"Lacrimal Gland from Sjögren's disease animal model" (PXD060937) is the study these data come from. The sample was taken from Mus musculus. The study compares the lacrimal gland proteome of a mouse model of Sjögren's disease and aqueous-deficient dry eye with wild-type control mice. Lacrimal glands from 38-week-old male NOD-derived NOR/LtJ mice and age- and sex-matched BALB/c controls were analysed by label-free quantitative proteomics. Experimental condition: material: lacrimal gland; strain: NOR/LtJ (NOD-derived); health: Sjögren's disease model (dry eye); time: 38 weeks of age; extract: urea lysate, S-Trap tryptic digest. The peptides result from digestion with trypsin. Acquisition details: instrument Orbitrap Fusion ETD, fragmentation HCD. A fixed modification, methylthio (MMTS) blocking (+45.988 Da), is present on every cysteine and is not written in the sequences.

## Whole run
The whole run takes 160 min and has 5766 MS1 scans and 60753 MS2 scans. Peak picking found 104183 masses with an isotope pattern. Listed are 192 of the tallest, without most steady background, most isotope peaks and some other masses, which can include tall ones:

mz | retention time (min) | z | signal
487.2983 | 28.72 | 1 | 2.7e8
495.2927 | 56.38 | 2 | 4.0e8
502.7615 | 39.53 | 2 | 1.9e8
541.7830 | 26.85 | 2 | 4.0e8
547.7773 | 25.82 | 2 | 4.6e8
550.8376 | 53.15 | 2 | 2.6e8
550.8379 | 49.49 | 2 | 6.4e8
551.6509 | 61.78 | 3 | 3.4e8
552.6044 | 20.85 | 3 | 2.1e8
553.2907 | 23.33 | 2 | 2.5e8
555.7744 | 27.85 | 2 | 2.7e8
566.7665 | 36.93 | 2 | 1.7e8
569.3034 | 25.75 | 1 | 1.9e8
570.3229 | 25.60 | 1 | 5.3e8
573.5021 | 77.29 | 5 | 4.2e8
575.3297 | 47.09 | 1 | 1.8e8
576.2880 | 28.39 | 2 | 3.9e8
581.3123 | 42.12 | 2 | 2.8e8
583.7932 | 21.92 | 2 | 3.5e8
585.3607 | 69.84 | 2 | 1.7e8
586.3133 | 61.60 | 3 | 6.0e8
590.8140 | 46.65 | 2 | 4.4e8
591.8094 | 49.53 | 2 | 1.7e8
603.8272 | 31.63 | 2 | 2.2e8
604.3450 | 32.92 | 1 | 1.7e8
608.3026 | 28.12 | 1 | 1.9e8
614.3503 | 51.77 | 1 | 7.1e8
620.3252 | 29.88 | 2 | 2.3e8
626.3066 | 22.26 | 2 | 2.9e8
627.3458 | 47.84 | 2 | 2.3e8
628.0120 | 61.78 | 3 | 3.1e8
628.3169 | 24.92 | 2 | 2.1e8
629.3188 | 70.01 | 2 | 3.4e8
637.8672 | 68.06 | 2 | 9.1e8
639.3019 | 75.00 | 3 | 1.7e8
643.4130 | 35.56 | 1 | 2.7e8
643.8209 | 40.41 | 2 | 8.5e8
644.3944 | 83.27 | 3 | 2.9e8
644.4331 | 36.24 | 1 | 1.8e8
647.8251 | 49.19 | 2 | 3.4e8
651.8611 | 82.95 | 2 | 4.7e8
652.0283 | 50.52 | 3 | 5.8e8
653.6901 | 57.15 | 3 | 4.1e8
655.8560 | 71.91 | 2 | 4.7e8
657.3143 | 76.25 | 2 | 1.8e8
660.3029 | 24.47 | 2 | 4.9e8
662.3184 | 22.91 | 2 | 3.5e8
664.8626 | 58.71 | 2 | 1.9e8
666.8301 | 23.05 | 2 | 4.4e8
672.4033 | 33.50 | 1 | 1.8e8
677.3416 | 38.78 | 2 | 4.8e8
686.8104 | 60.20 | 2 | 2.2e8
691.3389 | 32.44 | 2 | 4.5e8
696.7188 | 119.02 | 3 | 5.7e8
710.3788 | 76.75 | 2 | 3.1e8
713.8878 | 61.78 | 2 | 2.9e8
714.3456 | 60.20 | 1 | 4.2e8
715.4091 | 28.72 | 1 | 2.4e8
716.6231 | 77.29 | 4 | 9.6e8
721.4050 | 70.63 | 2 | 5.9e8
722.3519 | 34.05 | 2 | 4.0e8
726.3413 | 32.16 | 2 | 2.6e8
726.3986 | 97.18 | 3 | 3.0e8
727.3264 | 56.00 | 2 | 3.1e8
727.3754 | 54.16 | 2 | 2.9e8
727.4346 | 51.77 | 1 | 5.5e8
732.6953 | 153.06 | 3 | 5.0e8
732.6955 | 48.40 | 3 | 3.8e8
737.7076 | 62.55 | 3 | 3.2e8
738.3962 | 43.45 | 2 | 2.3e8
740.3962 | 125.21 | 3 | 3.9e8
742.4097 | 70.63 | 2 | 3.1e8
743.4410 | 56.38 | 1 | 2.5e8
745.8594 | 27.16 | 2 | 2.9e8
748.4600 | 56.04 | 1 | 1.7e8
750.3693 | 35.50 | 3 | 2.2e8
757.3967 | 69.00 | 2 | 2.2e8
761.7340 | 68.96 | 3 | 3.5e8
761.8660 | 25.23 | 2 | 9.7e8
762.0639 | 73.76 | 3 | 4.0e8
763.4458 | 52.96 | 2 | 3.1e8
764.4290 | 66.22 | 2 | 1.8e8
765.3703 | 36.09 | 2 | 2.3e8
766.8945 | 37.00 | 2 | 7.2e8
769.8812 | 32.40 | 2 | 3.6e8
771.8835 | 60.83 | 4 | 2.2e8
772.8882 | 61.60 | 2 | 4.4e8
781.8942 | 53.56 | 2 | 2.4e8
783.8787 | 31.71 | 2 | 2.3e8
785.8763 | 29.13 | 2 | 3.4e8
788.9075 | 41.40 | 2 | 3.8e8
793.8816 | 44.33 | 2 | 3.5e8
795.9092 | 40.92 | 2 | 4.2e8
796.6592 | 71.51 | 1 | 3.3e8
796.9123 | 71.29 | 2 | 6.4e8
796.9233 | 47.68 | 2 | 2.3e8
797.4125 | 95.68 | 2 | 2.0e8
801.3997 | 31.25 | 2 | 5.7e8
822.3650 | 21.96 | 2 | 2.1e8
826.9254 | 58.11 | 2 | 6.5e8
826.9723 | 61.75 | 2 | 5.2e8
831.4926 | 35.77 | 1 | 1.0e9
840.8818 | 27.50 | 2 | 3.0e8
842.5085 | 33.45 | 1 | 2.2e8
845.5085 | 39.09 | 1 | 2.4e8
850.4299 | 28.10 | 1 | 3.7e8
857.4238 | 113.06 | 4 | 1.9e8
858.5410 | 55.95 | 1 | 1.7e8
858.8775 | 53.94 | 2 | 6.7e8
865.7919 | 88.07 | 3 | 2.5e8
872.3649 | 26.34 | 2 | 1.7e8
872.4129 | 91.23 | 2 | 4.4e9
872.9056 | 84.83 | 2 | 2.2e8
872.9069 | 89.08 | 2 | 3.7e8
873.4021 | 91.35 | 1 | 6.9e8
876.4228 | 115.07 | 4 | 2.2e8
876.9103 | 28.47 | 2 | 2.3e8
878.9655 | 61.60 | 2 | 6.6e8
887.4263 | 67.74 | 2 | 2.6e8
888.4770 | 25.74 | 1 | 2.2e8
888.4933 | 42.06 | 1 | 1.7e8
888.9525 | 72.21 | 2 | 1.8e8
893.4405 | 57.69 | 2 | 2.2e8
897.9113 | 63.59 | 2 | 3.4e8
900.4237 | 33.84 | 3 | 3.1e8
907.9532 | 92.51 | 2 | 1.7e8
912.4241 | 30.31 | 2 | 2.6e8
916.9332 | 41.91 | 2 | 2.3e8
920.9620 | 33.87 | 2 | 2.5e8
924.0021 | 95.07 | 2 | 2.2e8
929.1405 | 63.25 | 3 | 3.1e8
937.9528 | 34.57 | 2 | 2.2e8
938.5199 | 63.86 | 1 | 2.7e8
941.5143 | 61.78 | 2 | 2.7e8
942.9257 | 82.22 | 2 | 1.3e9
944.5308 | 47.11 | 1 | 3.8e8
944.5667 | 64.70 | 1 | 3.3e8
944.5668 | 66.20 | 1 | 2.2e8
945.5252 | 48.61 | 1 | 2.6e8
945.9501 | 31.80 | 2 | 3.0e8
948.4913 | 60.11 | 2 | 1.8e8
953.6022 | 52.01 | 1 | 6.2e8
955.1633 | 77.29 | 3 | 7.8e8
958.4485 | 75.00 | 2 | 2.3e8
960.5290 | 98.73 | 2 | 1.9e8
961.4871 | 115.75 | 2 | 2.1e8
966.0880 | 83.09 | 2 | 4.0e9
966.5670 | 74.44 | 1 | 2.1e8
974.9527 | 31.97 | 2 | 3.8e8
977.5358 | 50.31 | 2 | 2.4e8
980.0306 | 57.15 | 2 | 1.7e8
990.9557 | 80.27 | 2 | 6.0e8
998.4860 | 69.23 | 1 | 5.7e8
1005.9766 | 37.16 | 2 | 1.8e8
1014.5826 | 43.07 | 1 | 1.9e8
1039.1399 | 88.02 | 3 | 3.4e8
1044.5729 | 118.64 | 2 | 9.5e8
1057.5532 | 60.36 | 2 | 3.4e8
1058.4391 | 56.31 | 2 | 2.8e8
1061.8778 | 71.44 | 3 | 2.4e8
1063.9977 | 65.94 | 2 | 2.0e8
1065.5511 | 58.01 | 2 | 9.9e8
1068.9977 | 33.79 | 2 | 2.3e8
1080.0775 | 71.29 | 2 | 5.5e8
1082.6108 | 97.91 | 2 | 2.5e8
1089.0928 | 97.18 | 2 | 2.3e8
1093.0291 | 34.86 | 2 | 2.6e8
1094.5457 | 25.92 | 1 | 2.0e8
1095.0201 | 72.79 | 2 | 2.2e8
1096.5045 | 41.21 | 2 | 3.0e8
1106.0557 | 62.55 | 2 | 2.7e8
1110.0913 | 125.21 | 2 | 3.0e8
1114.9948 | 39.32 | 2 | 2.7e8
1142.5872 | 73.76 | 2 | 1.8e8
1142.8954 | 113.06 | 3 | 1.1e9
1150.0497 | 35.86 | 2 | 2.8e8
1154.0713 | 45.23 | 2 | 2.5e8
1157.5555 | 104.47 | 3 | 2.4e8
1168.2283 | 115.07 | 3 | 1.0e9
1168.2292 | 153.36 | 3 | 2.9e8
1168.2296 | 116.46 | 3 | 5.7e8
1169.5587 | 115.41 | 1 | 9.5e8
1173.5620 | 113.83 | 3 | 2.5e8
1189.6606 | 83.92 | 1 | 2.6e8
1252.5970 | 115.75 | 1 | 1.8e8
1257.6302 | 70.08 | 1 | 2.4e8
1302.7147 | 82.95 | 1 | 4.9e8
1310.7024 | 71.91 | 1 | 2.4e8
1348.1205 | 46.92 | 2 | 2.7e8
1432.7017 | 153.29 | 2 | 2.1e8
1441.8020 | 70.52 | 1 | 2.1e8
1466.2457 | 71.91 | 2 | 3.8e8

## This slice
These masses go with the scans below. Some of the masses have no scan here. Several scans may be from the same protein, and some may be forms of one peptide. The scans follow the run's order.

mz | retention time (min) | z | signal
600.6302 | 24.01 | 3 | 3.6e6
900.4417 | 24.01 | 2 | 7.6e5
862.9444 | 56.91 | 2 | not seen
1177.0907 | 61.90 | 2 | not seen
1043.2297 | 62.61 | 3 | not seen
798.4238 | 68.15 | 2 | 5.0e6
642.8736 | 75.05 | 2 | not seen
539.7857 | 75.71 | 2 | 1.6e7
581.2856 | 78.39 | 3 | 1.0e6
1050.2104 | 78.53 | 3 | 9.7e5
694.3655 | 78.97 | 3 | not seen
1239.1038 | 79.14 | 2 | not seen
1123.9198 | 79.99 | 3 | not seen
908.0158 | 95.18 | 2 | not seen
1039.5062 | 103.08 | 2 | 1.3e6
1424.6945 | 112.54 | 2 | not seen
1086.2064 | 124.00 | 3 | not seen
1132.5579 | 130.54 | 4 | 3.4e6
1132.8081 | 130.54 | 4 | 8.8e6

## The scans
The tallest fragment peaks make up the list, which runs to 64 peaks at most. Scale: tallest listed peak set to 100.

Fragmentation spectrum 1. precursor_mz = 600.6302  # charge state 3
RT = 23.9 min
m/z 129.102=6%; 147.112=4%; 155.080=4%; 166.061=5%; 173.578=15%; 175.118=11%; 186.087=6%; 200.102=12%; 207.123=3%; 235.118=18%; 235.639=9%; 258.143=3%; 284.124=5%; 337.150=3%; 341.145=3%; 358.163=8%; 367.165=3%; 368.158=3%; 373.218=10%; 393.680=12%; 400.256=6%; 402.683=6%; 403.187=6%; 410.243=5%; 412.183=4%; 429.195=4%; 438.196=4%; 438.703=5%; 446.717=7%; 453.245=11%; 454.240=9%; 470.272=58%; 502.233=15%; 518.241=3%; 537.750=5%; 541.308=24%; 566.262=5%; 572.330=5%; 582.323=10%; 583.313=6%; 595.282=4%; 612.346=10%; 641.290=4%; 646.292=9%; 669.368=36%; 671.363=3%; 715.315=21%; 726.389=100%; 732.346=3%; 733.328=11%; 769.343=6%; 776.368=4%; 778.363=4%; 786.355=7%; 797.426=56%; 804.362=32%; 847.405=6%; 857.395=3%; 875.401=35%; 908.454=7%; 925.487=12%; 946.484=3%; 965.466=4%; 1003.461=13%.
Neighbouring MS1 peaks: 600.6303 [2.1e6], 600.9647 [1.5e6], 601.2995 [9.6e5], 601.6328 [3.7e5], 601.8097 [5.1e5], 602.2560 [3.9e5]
Fragment matches: 175.118 -> y1+ +R, 373.218 -> y3+ +PT, 470.272 -> y4+ +P, 235.639 -> y4++, 541.308 -> y5+ +A, 612.346 -> y6+ +A, 669.368 -> y7+ +G, 726.389 -> y8+ +G, 797.426 -> y9+ +A, 925.487 -> y10+ +Q, 235.118 -> b2+ +PH, 518.241 -> b5+ +PGE, 646.292 -> b7+ +GA, 733.328 -> b8+ +S, 367.165 -> b8++, 804.362 -> b9+ +A, 402.683 -> b9++, 875.401 -> b10+ +A, 438.196 -> b10++, 1003.461 -> b11+ +Q, 502.233 -> b11++, 537.750 -> b12++ +A, 566.262 -> b13++ +G, 453.245 -> y4-NH3+, 908.454 -> y10-NH3+, 454.240 -> y10-H2O++, 715.315 -> b8-H2O+, 358.163 -> b8-H2O++, 786.355 -> b9-H2O+, 393.680 -> b9-H2O++, 857.395 -> b10-H2O+, 429.195 -> b10-H2O++, 207.123 -> a2+, 776.368 -> a9+, 847.405 -> a10+, 155.080 -> PG internal, 186.087 -> AGG internal, 200.102 -> AQ internal, 284.124 -> PGE internal, 341.145 -> PGEG internal, 412.183 -> PGEGA internal
Leading candidate: PHPGEGASAAQAGGAAPPTR
Confidence in the match: secure, 99%
Protein: Coatomer subunit zeta-2 (Copz2, Q9JHH9)

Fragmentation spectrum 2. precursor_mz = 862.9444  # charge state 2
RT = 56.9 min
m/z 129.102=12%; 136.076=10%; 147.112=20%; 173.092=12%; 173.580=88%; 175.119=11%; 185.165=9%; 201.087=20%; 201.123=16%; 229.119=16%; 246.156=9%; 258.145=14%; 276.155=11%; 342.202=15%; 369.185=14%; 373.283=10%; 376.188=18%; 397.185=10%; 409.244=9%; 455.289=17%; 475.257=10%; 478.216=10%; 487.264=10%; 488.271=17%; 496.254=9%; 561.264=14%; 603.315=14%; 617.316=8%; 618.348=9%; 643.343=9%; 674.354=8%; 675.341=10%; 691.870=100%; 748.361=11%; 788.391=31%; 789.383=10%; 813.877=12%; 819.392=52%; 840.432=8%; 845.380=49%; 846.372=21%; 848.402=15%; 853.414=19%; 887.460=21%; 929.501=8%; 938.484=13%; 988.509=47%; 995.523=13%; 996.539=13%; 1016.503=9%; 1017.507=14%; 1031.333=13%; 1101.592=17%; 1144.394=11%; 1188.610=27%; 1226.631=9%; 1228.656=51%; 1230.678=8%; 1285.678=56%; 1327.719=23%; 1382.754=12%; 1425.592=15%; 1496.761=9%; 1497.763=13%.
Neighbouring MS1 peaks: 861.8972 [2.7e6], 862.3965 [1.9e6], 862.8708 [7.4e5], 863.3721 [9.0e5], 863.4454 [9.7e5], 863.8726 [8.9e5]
Fragment matches: 175.119 -> y1+ +R, 246.156 -> y2+ +A, 561.264 -> y5+ +GEE, 674.354 -> y6+ +L, 788.391 -> y7+ +N, 887.460 -> y8+ +V, 988.509 -> y9+ +T, 1101.592 -> y10+ +L, 1285.678 -> y12+ +PS, 643.343 -> y12++, 691.870 -> y13++ +P, 1496.761 -> y15+ +GG, 229.119 -> b2+ +VE, 201.123 -> a2+, 258.145 -> a3+, 1497.763 -> y15+ 13C
Leading candidate: VEGGPPSLTVNLGEEAR
Confidence in the match: secure, 99%
Protein: B-cell antigen receptor complex-associated protein alpha chain (Cd79a, P11911)

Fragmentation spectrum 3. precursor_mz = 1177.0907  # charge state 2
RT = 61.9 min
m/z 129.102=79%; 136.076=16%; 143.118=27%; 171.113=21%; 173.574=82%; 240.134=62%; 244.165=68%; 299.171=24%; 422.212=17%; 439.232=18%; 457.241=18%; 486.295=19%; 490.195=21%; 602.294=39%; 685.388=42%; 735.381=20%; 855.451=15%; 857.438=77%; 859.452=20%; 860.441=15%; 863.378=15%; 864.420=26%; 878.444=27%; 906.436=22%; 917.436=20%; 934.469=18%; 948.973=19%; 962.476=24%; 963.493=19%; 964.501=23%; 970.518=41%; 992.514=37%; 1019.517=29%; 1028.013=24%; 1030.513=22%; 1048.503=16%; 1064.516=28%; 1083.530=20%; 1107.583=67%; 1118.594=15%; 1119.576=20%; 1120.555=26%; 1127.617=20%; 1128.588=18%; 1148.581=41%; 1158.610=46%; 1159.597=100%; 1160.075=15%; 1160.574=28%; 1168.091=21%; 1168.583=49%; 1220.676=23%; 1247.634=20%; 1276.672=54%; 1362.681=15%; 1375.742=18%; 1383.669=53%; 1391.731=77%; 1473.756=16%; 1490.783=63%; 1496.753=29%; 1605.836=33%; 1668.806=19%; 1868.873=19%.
Fragment matches: 244.165 -> y2+ +KP, 486.295 -> y4+ +LE, 685.388 -> y6+ +AQ, 857.438 -> y8+ +GD, 970.518 -> y9+ +I, 1107.583 -> y10+ +H, 1220.676 -> y11+ +L, 1391.731 -> y13+ +GN, 1490.783 -> y14+ +V, 1605.836 -> y15+ +D, 948.973 -> y17++ +YQ, 1028.013 -> y19++ +GT, 1148.581 -> y21++ +LQ, 171.113 -> b2+ +GL, 299.171 -> b3+ +Q, 457.241 -> b5+ +GT, 863.378 -> b8+ +YQD, 962.476 -> b9+ +V, 1383.669 -> b13+, 1496.753 -> b14+ +I, 1668.806 -> b16+ +GD, 934.469 -> b18++ +AQ, 1119.576 -> b21++ +LEK, 1473.756 -> y14-NH3+, 1019.517 -> y19-NH3++, 1083.530 -> y20-NH3++, 439.232 -> b5-H2O+, 602.294 -> b6-H2O+, 143.118 -> a2+, 1168.091 -> p-H2O++, 1168.583 -> p-NH3++, 422.212 -> GNLH internal, 136.076 -> imm Y
Leading candidate: GLQGTYQDVGNLHIGDAQLEKP
Confidence in the match: secure, 99%
Protein: B-cell antigen receptor complex-associated protein alpha chain (Cd79a, P11911)

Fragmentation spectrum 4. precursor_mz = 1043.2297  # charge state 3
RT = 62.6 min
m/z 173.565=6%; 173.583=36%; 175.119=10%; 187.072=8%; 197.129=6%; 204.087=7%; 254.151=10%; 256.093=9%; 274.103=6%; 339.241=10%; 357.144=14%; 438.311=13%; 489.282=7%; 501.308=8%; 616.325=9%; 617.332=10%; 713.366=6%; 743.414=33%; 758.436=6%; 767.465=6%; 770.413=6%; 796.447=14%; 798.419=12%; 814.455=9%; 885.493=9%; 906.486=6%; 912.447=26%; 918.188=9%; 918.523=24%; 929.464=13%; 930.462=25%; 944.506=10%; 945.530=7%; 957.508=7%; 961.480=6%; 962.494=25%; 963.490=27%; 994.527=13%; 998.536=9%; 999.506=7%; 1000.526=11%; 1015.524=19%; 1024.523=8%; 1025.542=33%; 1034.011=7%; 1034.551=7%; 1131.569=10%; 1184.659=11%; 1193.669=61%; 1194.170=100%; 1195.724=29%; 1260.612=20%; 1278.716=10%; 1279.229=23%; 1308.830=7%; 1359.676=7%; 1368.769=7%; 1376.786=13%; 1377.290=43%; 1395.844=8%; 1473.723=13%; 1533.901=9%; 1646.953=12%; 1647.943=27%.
Fragment matches: 758.436 -> y7+, 1195.724 -> y11+, 1308.830 -> y12+ +L, 1395.844 -> y13+ +S, 1193.669 -> y22++, 1278.716 -> y24++ +GL, 1376.786 -> y26++ +PV, 187.072 -> b2+ +DA, 274.103 -> b3+ +S, 1184.659 -> y22-H2O++, 256.093 -> b3-H2O+, 357.144 -> b4-H2O+, 1194.170 -> y22++ 13C, 1279.229 -> y24++ 13C, 1377.290 -> y26++ 13C
Leading candidate: DASTPVGLPGHSQSFLHSLPALRPSQVTVK at M+1
Confidence in the match: probable, 90%
Protein: WD repeat- and FYVE domain-containing protein 4 (Wdfy4, E9Q2M9)

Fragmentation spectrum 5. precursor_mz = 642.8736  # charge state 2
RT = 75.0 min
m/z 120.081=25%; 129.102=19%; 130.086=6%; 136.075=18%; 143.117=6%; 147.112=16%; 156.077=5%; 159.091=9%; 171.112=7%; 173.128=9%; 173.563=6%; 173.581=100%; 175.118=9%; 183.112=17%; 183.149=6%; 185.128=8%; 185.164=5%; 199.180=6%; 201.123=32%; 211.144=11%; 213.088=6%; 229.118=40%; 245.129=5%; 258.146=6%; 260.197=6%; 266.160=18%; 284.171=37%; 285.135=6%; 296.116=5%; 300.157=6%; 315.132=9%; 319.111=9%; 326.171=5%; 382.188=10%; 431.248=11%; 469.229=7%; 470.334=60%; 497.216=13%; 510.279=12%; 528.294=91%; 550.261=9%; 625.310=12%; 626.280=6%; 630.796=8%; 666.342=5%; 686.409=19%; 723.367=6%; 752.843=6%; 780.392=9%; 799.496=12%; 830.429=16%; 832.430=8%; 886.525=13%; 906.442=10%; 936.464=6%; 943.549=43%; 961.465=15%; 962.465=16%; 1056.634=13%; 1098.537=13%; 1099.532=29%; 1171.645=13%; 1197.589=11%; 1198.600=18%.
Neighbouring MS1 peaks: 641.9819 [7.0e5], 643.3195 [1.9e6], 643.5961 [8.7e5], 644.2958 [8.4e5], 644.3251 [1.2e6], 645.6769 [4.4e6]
Fragment matches: 147.112 -> y1+ +K, 260.197 -> y2+ +I, 470.334 -> y4+ +PL, 686.409 -> y6+ +TD, 799.496 -> y7+ +I, 886.525 -> y8+ +S, 943.549 -> y9+ +G, 1056.634 -> y10+ +L, 229.118 -> b2+ +ID, 129.102 -> y1-H2O+, 130.086 -> y1-NH3+, 201.123 -> a2+, 258.146 -> LGS internal, 326.171 -> DPL internal
Leading candidate: IDLGSITDPLIK
Confidence in the match: secure, 99%
Protein: WD repeat- and FYVE domain-containing protein 4 (Wdfy4, E9Q2M9)
Probably mixed in: LDAENAIVHMGGQWLGGR/3 at m/z 641.99, with 175.118 -> y1+, 300.157 -> b3+, 830.429 -> y8+, 961.465 -> y9+, 1197.589 -> y11+

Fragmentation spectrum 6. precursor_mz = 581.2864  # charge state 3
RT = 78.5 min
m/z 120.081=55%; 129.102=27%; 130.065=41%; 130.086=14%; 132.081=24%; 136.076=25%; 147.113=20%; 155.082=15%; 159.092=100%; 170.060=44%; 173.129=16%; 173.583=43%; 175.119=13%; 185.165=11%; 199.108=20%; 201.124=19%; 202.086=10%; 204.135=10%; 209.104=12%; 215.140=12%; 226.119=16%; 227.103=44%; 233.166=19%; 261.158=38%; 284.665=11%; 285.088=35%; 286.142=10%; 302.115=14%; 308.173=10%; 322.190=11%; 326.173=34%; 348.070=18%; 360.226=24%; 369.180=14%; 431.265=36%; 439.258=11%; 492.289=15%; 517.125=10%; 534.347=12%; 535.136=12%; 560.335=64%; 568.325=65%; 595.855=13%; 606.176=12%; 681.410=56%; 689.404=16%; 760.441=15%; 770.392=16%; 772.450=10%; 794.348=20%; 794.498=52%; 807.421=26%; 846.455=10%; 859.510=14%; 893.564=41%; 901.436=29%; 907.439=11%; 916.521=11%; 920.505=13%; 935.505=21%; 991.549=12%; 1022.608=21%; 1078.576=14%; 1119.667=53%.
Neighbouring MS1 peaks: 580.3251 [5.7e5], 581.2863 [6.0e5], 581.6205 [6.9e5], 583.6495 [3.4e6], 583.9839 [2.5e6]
Fragment matches: 147.113 -> y1+ +K, 204.135 -> y2+ +G, 261.158 -> y3+ +G, 360.226 -> y4+ +V, 431.265 -> y5+ +A, 568.325 -> y6+ +H, 284.665 -> y6++, 681.410 -> y7+ +L, 794.498 -> y8+ +I, 893.564 -> y9+ +V, 1022.608 -> y10+ +E, 1119.667 -> y11+ +P, 560.335 -> y11++, 595.855 -> y12++ +A, 302.115 -> b2+ +WD, 129.102 -> y1-H2O+, 130.086 -> y1-NH3+, 199.108 -> PE-CO internal, 209.104 -> HA internal, 227.103 -> PE internal, 308.173 -> HAV internal, 322.190 -> LHA internal, 326.173 -> PEV internal, 439.258 -> PEVI internal, 689.404 -> PEVILH internal, 159.092 -> imm W
Leading candidate: WDTCAPEVILHAVGGK
Confidence in the match: secure, 99%
Protein: 3'(2'),5'-bisphosphate nucleotidase 1 (Bpnt1, Q9Z0S1)

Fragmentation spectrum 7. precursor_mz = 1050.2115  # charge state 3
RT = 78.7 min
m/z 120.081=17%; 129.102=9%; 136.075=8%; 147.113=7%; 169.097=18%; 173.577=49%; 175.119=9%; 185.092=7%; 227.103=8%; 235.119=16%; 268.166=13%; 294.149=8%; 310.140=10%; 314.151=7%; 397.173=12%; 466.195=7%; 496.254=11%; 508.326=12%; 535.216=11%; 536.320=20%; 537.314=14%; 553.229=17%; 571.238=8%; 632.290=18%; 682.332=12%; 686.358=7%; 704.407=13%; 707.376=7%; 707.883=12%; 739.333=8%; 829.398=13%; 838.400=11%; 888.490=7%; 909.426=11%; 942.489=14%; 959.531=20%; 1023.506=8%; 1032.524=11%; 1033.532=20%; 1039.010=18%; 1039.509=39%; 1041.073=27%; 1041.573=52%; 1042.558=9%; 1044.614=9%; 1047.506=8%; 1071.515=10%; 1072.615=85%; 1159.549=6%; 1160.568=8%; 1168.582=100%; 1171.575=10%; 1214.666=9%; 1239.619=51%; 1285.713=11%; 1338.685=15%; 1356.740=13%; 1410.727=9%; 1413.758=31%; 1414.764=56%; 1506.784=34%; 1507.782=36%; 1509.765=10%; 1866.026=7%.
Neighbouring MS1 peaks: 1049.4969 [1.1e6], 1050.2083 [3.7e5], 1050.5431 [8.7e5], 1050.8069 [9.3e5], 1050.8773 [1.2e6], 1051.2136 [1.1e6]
Fragment matches: 175.119 -> y1+ +R, 496.254 -> y4+ +GTY, 682.332 -> y5+ +W, 829.398 -> y6+ +F, 942.489 -> y7+ +L, 1071.515 -> y8+ +E, 1168.582 -> y9+ +P, 1239.619 -> y10+ +A, 1338.685 -> y11+ +V, 1506.784 -> y13+ +PA, 1039.010 -> y19++, 536.320 -> b5+, 704.407 -> b7+ +PA, 888.490 -> b9+ +PS, 959.531 -> b10+ +A, 1072.615 -> b11+ +L, 268.166 -> b3-H2O+, 508.326 -> a5+, 1044.614 -> a11+, 169.097 -> PA internal, 185.092 -> PS internal, 227.103 -> PE internal, 235.119 -> HP internal, 310.140 -> PPD internal, 397.173 -> PPDS internal, 571.238 -> PPDSSS internal, 120.081 -> imm F, 136.075 -> imm Y, 1039.509 -> y19++ 13C, 1507.782 -> y13+ 13C
Leading candidate: ALTLHPAPSALPPDSSSPAVAPELFWGTYR
Confidence in the match: secure, 99%
Protein: Mannosyl-oligosaccharide glucosidase (Mogs, Q80UM7)

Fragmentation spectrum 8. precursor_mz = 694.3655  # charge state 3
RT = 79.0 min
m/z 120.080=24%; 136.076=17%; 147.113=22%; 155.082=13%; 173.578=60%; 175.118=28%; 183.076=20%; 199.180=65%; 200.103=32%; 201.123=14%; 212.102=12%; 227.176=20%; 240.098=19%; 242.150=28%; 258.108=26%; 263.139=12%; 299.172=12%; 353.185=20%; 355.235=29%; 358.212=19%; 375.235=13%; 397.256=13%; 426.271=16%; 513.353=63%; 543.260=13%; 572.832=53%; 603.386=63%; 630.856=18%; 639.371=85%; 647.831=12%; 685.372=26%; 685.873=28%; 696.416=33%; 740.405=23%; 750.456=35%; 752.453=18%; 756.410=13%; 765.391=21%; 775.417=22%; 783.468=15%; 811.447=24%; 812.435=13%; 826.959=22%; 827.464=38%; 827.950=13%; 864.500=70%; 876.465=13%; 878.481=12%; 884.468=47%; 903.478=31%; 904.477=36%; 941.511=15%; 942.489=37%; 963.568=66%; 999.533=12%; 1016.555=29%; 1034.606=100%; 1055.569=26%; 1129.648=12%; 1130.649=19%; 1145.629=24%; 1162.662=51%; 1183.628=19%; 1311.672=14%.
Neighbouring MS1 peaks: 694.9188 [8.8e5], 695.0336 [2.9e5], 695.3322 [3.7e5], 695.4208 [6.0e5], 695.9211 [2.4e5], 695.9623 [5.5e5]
Fragment matches: 175.118 -> y1+ +R, 375.235 -> y3+ +SI, 740.405 -> y6+ +HLD, 811.447 -> y7+ +A, 942.489 -> y8+ +M, 1055.569 -> y9+ +L, 1183.628 -> y10+ +Q, 1311.672 -> y11+ +Q, 756.410 -> y13++ +TV, 941.511 -> y16++ +QEI, 200.103 -> b2+ +AQ, 358.212 -> y3-NH3+, 647.831 -> y11-NH3++, 183.076 -> b2-NH3+
Leading candidate: AQQEITVQQLMAHLDSIR
Confidence in the match: secure, 99%
Protein: Coiled-coil domain-containing protein 90B, mitochondrial (Ccdc90b, Q8C3X2)
Probably mixed in: ILQAVNFPFLVK/2 at m/z 694.92, with 147.113 -> y1+, 227.176 -> b2+, 355.235 -> b3+, 426.271 -> b4+, 603.386 -> y5+, 750.456 -> y6+, 864.500 -> y7+, 963.568 -> y8+, 1034.606 -> y9+, 1162.662 -> y10+

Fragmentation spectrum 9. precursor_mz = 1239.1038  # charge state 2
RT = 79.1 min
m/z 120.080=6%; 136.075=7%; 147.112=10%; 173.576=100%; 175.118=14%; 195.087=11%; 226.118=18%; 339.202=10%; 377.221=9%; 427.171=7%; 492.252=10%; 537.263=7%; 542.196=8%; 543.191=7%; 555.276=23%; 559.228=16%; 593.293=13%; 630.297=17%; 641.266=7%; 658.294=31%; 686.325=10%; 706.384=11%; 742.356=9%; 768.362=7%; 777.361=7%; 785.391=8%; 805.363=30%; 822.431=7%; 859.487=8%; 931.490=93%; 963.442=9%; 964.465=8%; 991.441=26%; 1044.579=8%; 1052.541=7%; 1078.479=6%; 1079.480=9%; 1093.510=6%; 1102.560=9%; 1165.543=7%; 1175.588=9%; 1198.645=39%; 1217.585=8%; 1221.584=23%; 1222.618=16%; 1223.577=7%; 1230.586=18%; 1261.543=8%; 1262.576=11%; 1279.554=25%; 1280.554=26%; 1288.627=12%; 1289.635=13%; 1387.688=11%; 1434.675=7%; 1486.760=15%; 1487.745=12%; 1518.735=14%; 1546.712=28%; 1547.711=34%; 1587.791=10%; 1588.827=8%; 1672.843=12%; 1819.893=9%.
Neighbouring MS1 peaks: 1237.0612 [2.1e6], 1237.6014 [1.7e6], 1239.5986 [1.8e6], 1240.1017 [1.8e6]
Fragment matches: 147.112 -> y1+ +K, 377.221 -> y3+ +MV, 492.252 -> y4+ +D, 593.293 -> y5+ +T, 706.384 -> y6+ +L, 931.490 -> y8+ +PQ, 1044.579 -> y9+ +L, 1198.645 -> y11+ +PG, 1486.760 -> y14+ +SSN, 1672.843 -> y15+ +W, 1819.893 -> y16+ +F, 195.087 -> b2+ +HG, 559.228 -> b5+ +SYN, 658.294 -> b6+ +V, 805.363 -> b7+ +F, 991.441 -> b8+ +W, 1078.479 -> b9+ +S, 1279.554 -> b11+ +SN, 1546.712 -> b14+ +PGL, 427.171 -> b4-H2O+, 542.196 -> b5-NH3+, 641.266 -> b6-NH3+, 1261.543 -> b11-H2O+, 630.297 -> a6+, 963.442 -> a8+, 1230.586 -> p-NH3++, 226.118 -> PQ internal, 339.202 -> LPQ internal, 555.276 -> PQLTD internal, 120.080 -> imm F, 136.075 -> imm Y, 1280.554 -> b11+ 13C, 1547.711 -> b14+ 13C
Leading candidate: HGSYNVFWSSNPGLPQLTDMVK
Confidence in the match: secure, 99%
Protein: Mannosyl-oligosaccharide glucosidase (Mogs, Q80UM7)

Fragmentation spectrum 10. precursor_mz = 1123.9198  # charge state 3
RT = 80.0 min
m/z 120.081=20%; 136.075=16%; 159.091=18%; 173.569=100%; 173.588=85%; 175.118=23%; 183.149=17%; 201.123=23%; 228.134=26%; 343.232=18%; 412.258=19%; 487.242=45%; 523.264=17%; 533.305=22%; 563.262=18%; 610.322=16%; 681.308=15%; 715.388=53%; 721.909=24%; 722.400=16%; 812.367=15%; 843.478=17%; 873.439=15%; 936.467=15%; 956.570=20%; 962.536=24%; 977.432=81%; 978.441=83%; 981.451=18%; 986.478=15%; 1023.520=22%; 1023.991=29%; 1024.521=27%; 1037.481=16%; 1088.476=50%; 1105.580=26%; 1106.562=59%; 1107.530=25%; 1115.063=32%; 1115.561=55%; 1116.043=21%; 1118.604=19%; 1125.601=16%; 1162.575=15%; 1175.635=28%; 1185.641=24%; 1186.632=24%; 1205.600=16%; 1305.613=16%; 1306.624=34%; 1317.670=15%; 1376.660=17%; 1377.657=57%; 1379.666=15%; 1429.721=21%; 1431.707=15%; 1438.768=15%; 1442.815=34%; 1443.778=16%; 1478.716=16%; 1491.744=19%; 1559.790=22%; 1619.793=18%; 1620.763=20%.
Fragment matches: 343.232 -> y3+ +PVK, 962.536 -> y9+, 1118.604 -> y11+ +GV, 1175.635 -> y12+ +G, 1442.815 -> y15+ +PGL, 721.909 -> y15++, 1205.600 -> y24++, 843.478 -> b10-H2O+, 136.075 -> imm Y
Leading candidate: GIAPGPPALSVSPQNNQSPDPGLGGVAASYLNPVK
Confidence in the match: uncertain, 60%
Other contenders: other - uncertain, 40%
Protein: Kinesin family member 13B (Kif13b, A0A286YCV9), if the peptide is right

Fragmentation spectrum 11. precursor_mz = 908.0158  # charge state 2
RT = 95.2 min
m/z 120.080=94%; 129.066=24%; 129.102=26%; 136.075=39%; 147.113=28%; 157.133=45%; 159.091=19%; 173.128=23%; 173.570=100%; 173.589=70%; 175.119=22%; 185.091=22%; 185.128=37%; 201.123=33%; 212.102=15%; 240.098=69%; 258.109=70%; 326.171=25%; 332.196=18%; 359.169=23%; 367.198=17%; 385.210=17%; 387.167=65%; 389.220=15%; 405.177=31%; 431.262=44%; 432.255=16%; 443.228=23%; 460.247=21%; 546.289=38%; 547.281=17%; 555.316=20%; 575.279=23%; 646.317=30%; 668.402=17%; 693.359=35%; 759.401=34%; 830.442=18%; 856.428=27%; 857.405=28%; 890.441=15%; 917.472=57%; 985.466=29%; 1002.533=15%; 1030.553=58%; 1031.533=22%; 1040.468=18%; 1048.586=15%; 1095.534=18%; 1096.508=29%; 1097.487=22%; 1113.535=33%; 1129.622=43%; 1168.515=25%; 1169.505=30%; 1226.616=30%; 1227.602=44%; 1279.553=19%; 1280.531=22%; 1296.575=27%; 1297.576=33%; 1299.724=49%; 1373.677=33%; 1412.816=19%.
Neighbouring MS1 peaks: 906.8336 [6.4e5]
Fragment matches: 147.113 -> y1+ +K, 332.196 -> y4+ +GAG, 460.247 -> y5+ +Q, 575.279 -> y6+ +D, 646.317 -> y7+ +A, 759.401 -> y8+ +L, 830.442 -> y9+ +A, 917.472 -> y10+ +S, 1030.553 -> y11+ +I, 1129.622 -> y12+ +V, 1299.724 -> y14+ +GL, 1412.816 -> y15+ +L, 201.123 -> b2+ +SL, 129.102 -> y1-H2O+, 443.228 -> y5-NH3+, 385.210 -> b4-H2O+, 555.316 -> b6-H2O+, 668.402 -> b7-H2O+, 173.128 -> a2+
Leading candidate: SLTTLGLVISALADQGAGK
Confidence in the match: secure, 99%
Protein: Kinesin family member 13B (Kif13b, A0A286YCV9)
Probably mixed in: ALEQFLQEYFDGNLK/2 at m/z 907.95, with 185.128 -> b2+, 431.262 -> y4+, 546.289 -> y5+, 693.359 -> y6+, 985.466 -> y8+, 1373.677 -> y11+

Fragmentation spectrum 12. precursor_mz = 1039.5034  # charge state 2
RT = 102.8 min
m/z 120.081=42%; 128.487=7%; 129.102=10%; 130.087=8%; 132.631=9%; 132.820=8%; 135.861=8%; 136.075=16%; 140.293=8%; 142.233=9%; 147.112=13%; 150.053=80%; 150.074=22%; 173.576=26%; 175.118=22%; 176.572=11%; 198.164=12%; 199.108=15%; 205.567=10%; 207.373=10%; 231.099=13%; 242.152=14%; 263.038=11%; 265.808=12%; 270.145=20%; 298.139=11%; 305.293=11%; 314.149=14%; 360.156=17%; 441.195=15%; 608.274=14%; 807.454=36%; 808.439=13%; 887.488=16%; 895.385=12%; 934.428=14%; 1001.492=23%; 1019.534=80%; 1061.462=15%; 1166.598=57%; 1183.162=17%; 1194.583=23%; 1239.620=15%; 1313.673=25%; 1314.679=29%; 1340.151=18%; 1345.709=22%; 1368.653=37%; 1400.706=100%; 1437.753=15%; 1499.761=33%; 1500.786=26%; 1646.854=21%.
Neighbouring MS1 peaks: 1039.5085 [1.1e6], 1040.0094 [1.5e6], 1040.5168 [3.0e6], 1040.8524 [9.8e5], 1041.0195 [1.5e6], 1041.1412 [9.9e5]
Fragment matches: 175.118 -> y1+ +R, 807.454 -> y6+, 1019.534 -> y8+ +PD, 1166.598 -> y9+ +F, 1313.673 -> y10+ +F, 1400.706 -> y11+ +S, 1499.761 -> y12+ +V, 1646.854 -> y13+ +F, 895.385 -> b8-NH3+, 360.156 -> FPD internal, 120.081 -> imm F, 1314.679 -> y10+ 13C
Leading candidate: NSTEFVSFFPDFVWTVR
Confidence in the match: secure, 99%
Protein: Guanylate-binding protein 9 (Gbp9, Q8BTS3) (or a close relative)

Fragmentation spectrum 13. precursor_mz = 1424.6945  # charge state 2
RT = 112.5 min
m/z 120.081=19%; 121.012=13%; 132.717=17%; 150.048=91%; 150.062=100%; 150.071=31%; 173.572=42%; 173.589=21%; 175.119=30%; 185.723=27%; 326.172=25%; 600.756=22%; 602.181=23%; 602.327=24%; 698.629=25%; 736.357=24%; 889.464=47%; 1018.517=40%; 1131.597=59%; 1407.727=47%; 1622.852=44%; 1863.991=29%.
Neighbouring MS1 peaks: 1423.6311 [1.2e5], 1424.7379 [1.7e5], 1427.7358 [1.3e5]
Fragment matches: 175.119 -> y1+ +R, 602.327 -> y5+, 889.464 -> y8+ +SSI, 1018.517 -> y9+ +E, 1131.597 -> y10+ +I, 1407.727 -> y12+ +YI, 1622.852 -> y14+ +SQ, 1863.991 -> y16+ +LQ, 120.081 -> imm F
Leading candidate: ACEVFQNFLQSQYIIESSILQADR
Confidence in the match: probable, 90%
Protein: Guanylate-binding protein 9 (Gbp9, Q8BTS3)

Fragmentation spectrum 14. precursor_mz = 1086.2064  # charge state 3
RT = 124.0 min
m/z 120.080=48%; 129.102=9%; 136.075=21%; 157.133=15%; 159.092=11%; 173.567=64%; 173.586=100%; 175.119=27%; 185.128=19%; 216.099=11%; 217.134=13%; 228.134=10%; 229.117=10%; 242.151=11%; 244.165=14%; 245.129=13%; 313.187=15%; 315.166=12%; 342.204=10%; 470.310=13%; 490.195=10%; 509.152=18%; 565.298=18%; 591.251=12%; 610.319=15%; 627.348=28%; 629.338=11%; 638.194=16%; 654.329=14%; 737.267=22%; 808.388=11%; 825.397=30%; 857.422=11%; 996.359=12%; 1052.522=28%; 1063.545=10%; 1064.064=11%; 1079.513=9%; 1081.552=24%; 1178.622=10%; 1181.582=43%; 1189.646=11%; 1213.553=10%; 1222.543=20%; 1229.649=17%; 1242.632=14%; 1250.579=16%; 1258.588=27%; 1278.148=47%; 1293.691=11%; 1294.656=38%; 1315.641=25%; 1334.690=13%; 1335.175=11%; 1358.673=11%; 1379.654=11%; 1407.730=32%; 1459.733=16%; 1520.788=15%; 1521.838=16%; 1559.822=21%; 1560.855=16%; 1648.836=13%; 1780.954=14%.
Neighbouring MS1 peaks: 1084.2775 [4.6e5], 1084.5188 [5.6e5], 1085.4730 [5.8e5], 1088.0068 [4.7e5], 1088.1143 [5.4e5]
Fragment matches: 175.119 -> y1+ +R, 654.329 -> y5+, 825.397 -> y7+ +GN, 1052.522 -> y9+ +NL, 1294.656 -> y11+ +LE, 1407.730 -> y12+ +L, 1258.588 -> y21++, 185.128 -> b2+ +AL, 313.187 -> b3+ +Q, 627.348 -> b6+ +SNI, 610.319 -> b6-NH3+, 157.133 -> a2+, 315.166 -> SNI internal, 509.152 -> PFCD internal, 638.194 -> PFCDE internal, 737.267 -> PFCDEV internal, 120.080 -> imm F
Leading candidate: ALQSNILPFCDEVMQLLLENLGNENVHR at M+1
Confidence in the match: probable, 90%
Protein: Importin subunit beta-1 (Kpnb1, P70168)

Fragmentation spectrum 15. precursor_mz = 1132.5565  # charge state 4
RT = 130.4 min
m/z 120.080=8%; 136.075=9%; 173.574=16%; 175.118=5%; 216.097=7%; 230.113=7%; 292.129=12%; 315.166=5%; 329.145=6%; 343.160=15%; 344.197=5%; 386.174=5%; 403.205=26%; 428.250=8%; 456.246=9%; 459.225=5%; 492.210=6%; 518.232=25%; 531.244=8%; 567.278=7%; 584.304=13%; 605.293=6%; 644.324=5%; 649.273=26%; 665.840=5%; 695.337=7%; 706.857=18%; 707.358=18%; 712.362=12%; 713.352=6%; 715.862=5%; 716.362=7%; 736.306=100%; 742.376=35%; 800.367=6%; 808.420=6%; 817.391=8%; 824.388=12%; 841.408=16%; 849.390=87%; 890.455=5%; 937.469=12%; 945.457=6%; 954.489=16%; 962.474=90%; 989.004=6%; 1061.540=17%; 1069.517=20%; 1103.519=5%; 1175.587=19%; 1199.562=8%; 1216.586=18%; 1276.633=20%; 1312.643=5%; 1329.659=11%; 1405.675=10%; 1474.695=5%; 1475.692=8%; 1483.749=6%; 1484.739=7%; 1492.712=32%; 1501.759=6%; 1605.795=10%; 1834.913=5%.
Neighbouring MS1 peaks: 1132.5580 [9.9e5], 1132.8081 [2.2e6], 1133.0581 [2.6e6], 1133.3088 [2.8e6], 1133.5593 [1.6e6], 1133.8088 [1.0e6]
Fragment matches: 175.118 -> y1+ +R, 403.205 -> y3+ +NN, 518.232 -> y4+ +D, 649.273 -> y5+ +M, 736.306 -> y6+ +S, 849.390 -> y7+ +L, 962.474 -> y8+ +I, 1061.540 -> y9+ +V, 1175.587 -> y10+ +N, 1276.633 -> y11+ +T, 1405.675 -> y12+ +E, 1492.712 -> y13+ +S, 1605.795 -> y14+ +I, 1834.913 -> y16+ +TQ, 343.160 -> b3+ +LDN, 456.246 -> b4+ +L, 584.304 -> b5+ +Q, 712.362 -> b6+ +Q, 841.408 -> b7+ +E, 954.489 -> b8+ +I, 1069.517 -> b9+ +D, 1216.586 -> b10+ +F, 1329.659 -> b11+ +L, 1501.759 -> b13+ +TA, 1474.695 -> y13-H2O+, 1475.692 -> y13-NH3+, 567.278 -> b5-NH3+, 695.337 -> b6-NH3+, 937.469 -> b8-NH3+, 1199.562 -> b10-NH3+, 1312.643 -> b11-NH3+, 1483.749 -> b13-H2O+, 1484.739 -> b13-NH3+, 315.166 -> a3+, 428.250 -> a4+, 216.097 -> SQ internal, 230.113 -> QT internal, 292.129 -> YQ internal, 329.145 -> QAE internal, 492.210 -> YQAE internal, 120.080 -> imm F, 136.075 -> imm Y
Leading candidate: LDNLQQEIDFLTALYQAELSQMQTQISETNVILSMDNNR
Confidence in the match: secure, 99%
Protein: Keratin, type II cytoskeletal 1 (KRT1, P04264, Homo sapiens) (or a close relative), a common contaminant

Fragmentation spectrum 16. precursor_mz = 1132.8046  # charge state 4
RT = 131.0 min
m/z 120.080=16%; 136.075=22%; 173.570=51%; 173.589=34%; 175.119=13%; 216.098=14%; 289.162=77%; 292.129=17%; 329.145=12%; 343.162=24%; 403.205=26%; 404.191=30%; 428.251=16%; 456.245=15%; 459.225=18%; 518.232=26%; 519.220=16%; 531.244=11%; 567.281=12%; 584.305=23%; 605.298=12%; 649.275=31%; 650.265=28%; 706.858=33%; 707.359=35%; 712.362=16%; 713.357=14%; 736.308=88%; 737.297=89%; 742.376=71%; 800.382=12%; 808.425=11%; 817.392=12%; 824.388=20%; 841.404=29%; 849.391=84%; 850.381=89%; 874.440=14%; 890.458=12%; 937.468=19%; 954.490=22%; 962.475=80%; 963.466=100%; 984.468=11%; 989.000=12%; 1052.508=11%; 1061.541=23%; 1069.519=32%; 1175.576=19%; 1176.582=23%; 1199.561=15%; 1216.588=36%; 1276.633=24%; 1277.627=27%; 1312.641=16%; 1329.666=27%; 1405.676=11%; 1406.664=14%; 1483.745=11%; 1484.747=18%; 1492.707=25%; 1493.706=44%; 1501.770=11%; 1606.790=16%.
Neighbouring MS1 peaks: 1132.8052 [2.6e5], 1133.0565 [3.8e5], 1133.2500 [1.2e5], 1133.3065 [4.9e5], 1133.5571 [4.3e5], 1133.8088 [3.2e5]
Fragment matches: 175.119 -> y1+ +R, 289.162 -> y2+ +N, 403.205 -> y3+ +N, 518.232 -> y4+ +D, 649.275 -> y5+ +M, 736.308 -> y6+ +S, 849.391 -> y7+ +L, 962.475 -> y8+ +I, 1061.541 -> y9+ +V, 1175.576 -> y10+ +N, 1276.633 -> y11+ +T, 1405.676 -> y12+ +E, 1492.707 -> y13+ +S, 343.162 -> b3+ +LDN, 456.245 -> b4+ +L, 584.305 -> b5+ +Q, 712.362 -> b6+ +Q, 841.404 -> b7+ +E, 954.490 -> b8+ +I, 1069.519 -> b9+ +D, 1216.588 -> b10+ +F, 1329.666 -> b11+ +L, 567.281 -> b5-NH3+, 937.468 -> b8-NH3+, 1199.561 -> b10-NH3+, 1312.641 -> b11-NH3+, 1483.745 -> b13-H2O+, 428.251 -> a4+, 216.098 -> SQ internal, 292.129 -> YQ internal, 329.145 -> QAE internal, 120.080 -> imm F, 136.075 -> imm Y, 1176.582 -> y10+ 13C, 1277.627 -> y11+ 13C, 1484.747 -> b13-H2O+ 13C, 1493.706 -> y13+ 13C
Leading candidate: LDNLQQEIDFLTALYQAELSQMQTQISETNVILSMDNNR at M+1
Confidence in the match: uncertain, 40%
Other contenders: LDNLQQEIDFLTALYQAELSQMQTQISETN[Deamidated]VILSMDNNR - outside chance, 25%; LDNLQQEIDFLTALYQAELSQMQTQ[Deamidated]ISETNVILSMDNNR - outside chance, 5%; other - outside chance, 30%
Protein: Keratin, type II cytoskeletal 1 (KRT1, P04264, Homo sapiens) (or a close relative), a common contaminant, if the peptide is right

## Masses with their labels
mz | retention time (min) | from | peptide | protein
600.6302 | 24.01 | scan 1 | PHPGEGASAAQAGGAAPPTR | Copz2
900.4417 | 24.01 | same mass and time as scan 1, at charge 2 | PHPGEGASAAQAGGAAPPTR | Copz2
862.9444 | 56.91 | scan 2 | VEGGPPSLTVNLGEEAR | Cd79a
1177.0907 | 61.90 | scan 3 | GLQGTYQDVGNLHIGDAQLEKP | Cd79a
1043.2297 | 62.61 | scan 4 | DASTPVGLPGHSQSFLHSLPALRPSQVTVK at M+1 | Wdfy4
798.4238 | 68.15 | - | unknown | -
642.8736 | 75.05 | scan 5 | IDLGSITDPLIK | Wdfy4
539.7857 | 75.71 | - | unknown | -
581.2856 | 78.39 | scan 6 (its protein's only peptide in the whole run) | WDTCAPEVILHAVGGK | Bpnt1 (rests on one peptide)
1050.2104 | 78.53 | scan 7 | ALTLHPAPSALPPDSSSPAVAPELFWGTYR | Mogs
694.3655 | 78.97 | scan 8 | AQQEITVQQLMAHLDSIR | Ccdc90b
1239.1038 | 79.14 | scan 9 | HGSYNVFWSSNPGLPQLTDMVK | Mogs
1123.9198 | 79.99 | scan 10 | GIAPGPPALSVSPQNNQSPDPGLGGVAASYLNPVK (uncertain) | Kif13b, if the peptide is right
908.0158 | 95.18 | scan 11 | SLTTLGLVISALADQGAGK | Kif13b
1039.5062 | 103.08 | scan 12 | NSTEFVSFFPDFVWTVR | Gbp9 (or a close relative)
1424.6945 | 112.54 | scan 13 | ACEVFQNFLQSQYIIESSILQADR | Gbp9
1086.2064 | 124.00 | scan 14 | ALQSNILPFCDEVMQLLLENLGNENVHR at M+1 | Kpnb1
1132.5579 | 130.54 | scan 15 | LDNLQQEIDFLTALYQAELSQMQTQISETNVILSMDNNR | KRT1 of Homo sapiens (or a close relative), a contaminant
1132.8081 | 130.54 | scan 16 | LDNLQQEIDFLTALYQAELSQMQTQISETNVILSMDNNR at M+1 (only a guess) | KRT1 of Homo sapiens (or a close relative), a contaminant, if the peptide is right

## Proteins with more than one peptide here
- Scans 2 and 3: 2 peptides of B-cell antigen receptor complex-associated protein alpha chain (Cd79a, P11911). These scans cover residues 31-47 and 199-220 of its 220 residues.
- Scans 4 and 5: 2 peptides of WD repeat- and FYVE domain-containing protein 4 (Wdfy4, E9Q2M9). These scans cover residues 2783-2794 and 2831-2860 of its 3183 residues.
- Scans 7 and 9: 2 peptides of Mannosyl-oligosaccharide glucosidase (Mogs, Q80UM7). These scans cover residues 69-98 and 256-277 of its 834 residues.
- Scans 12 and 13: 2 peptides of Guanylate-binding protein 9 (Gbp9, Q8BTS3). These scans cover residues 163-179 and 452-475 of its 619 residues. 1 of the peptides could also come from a close relative.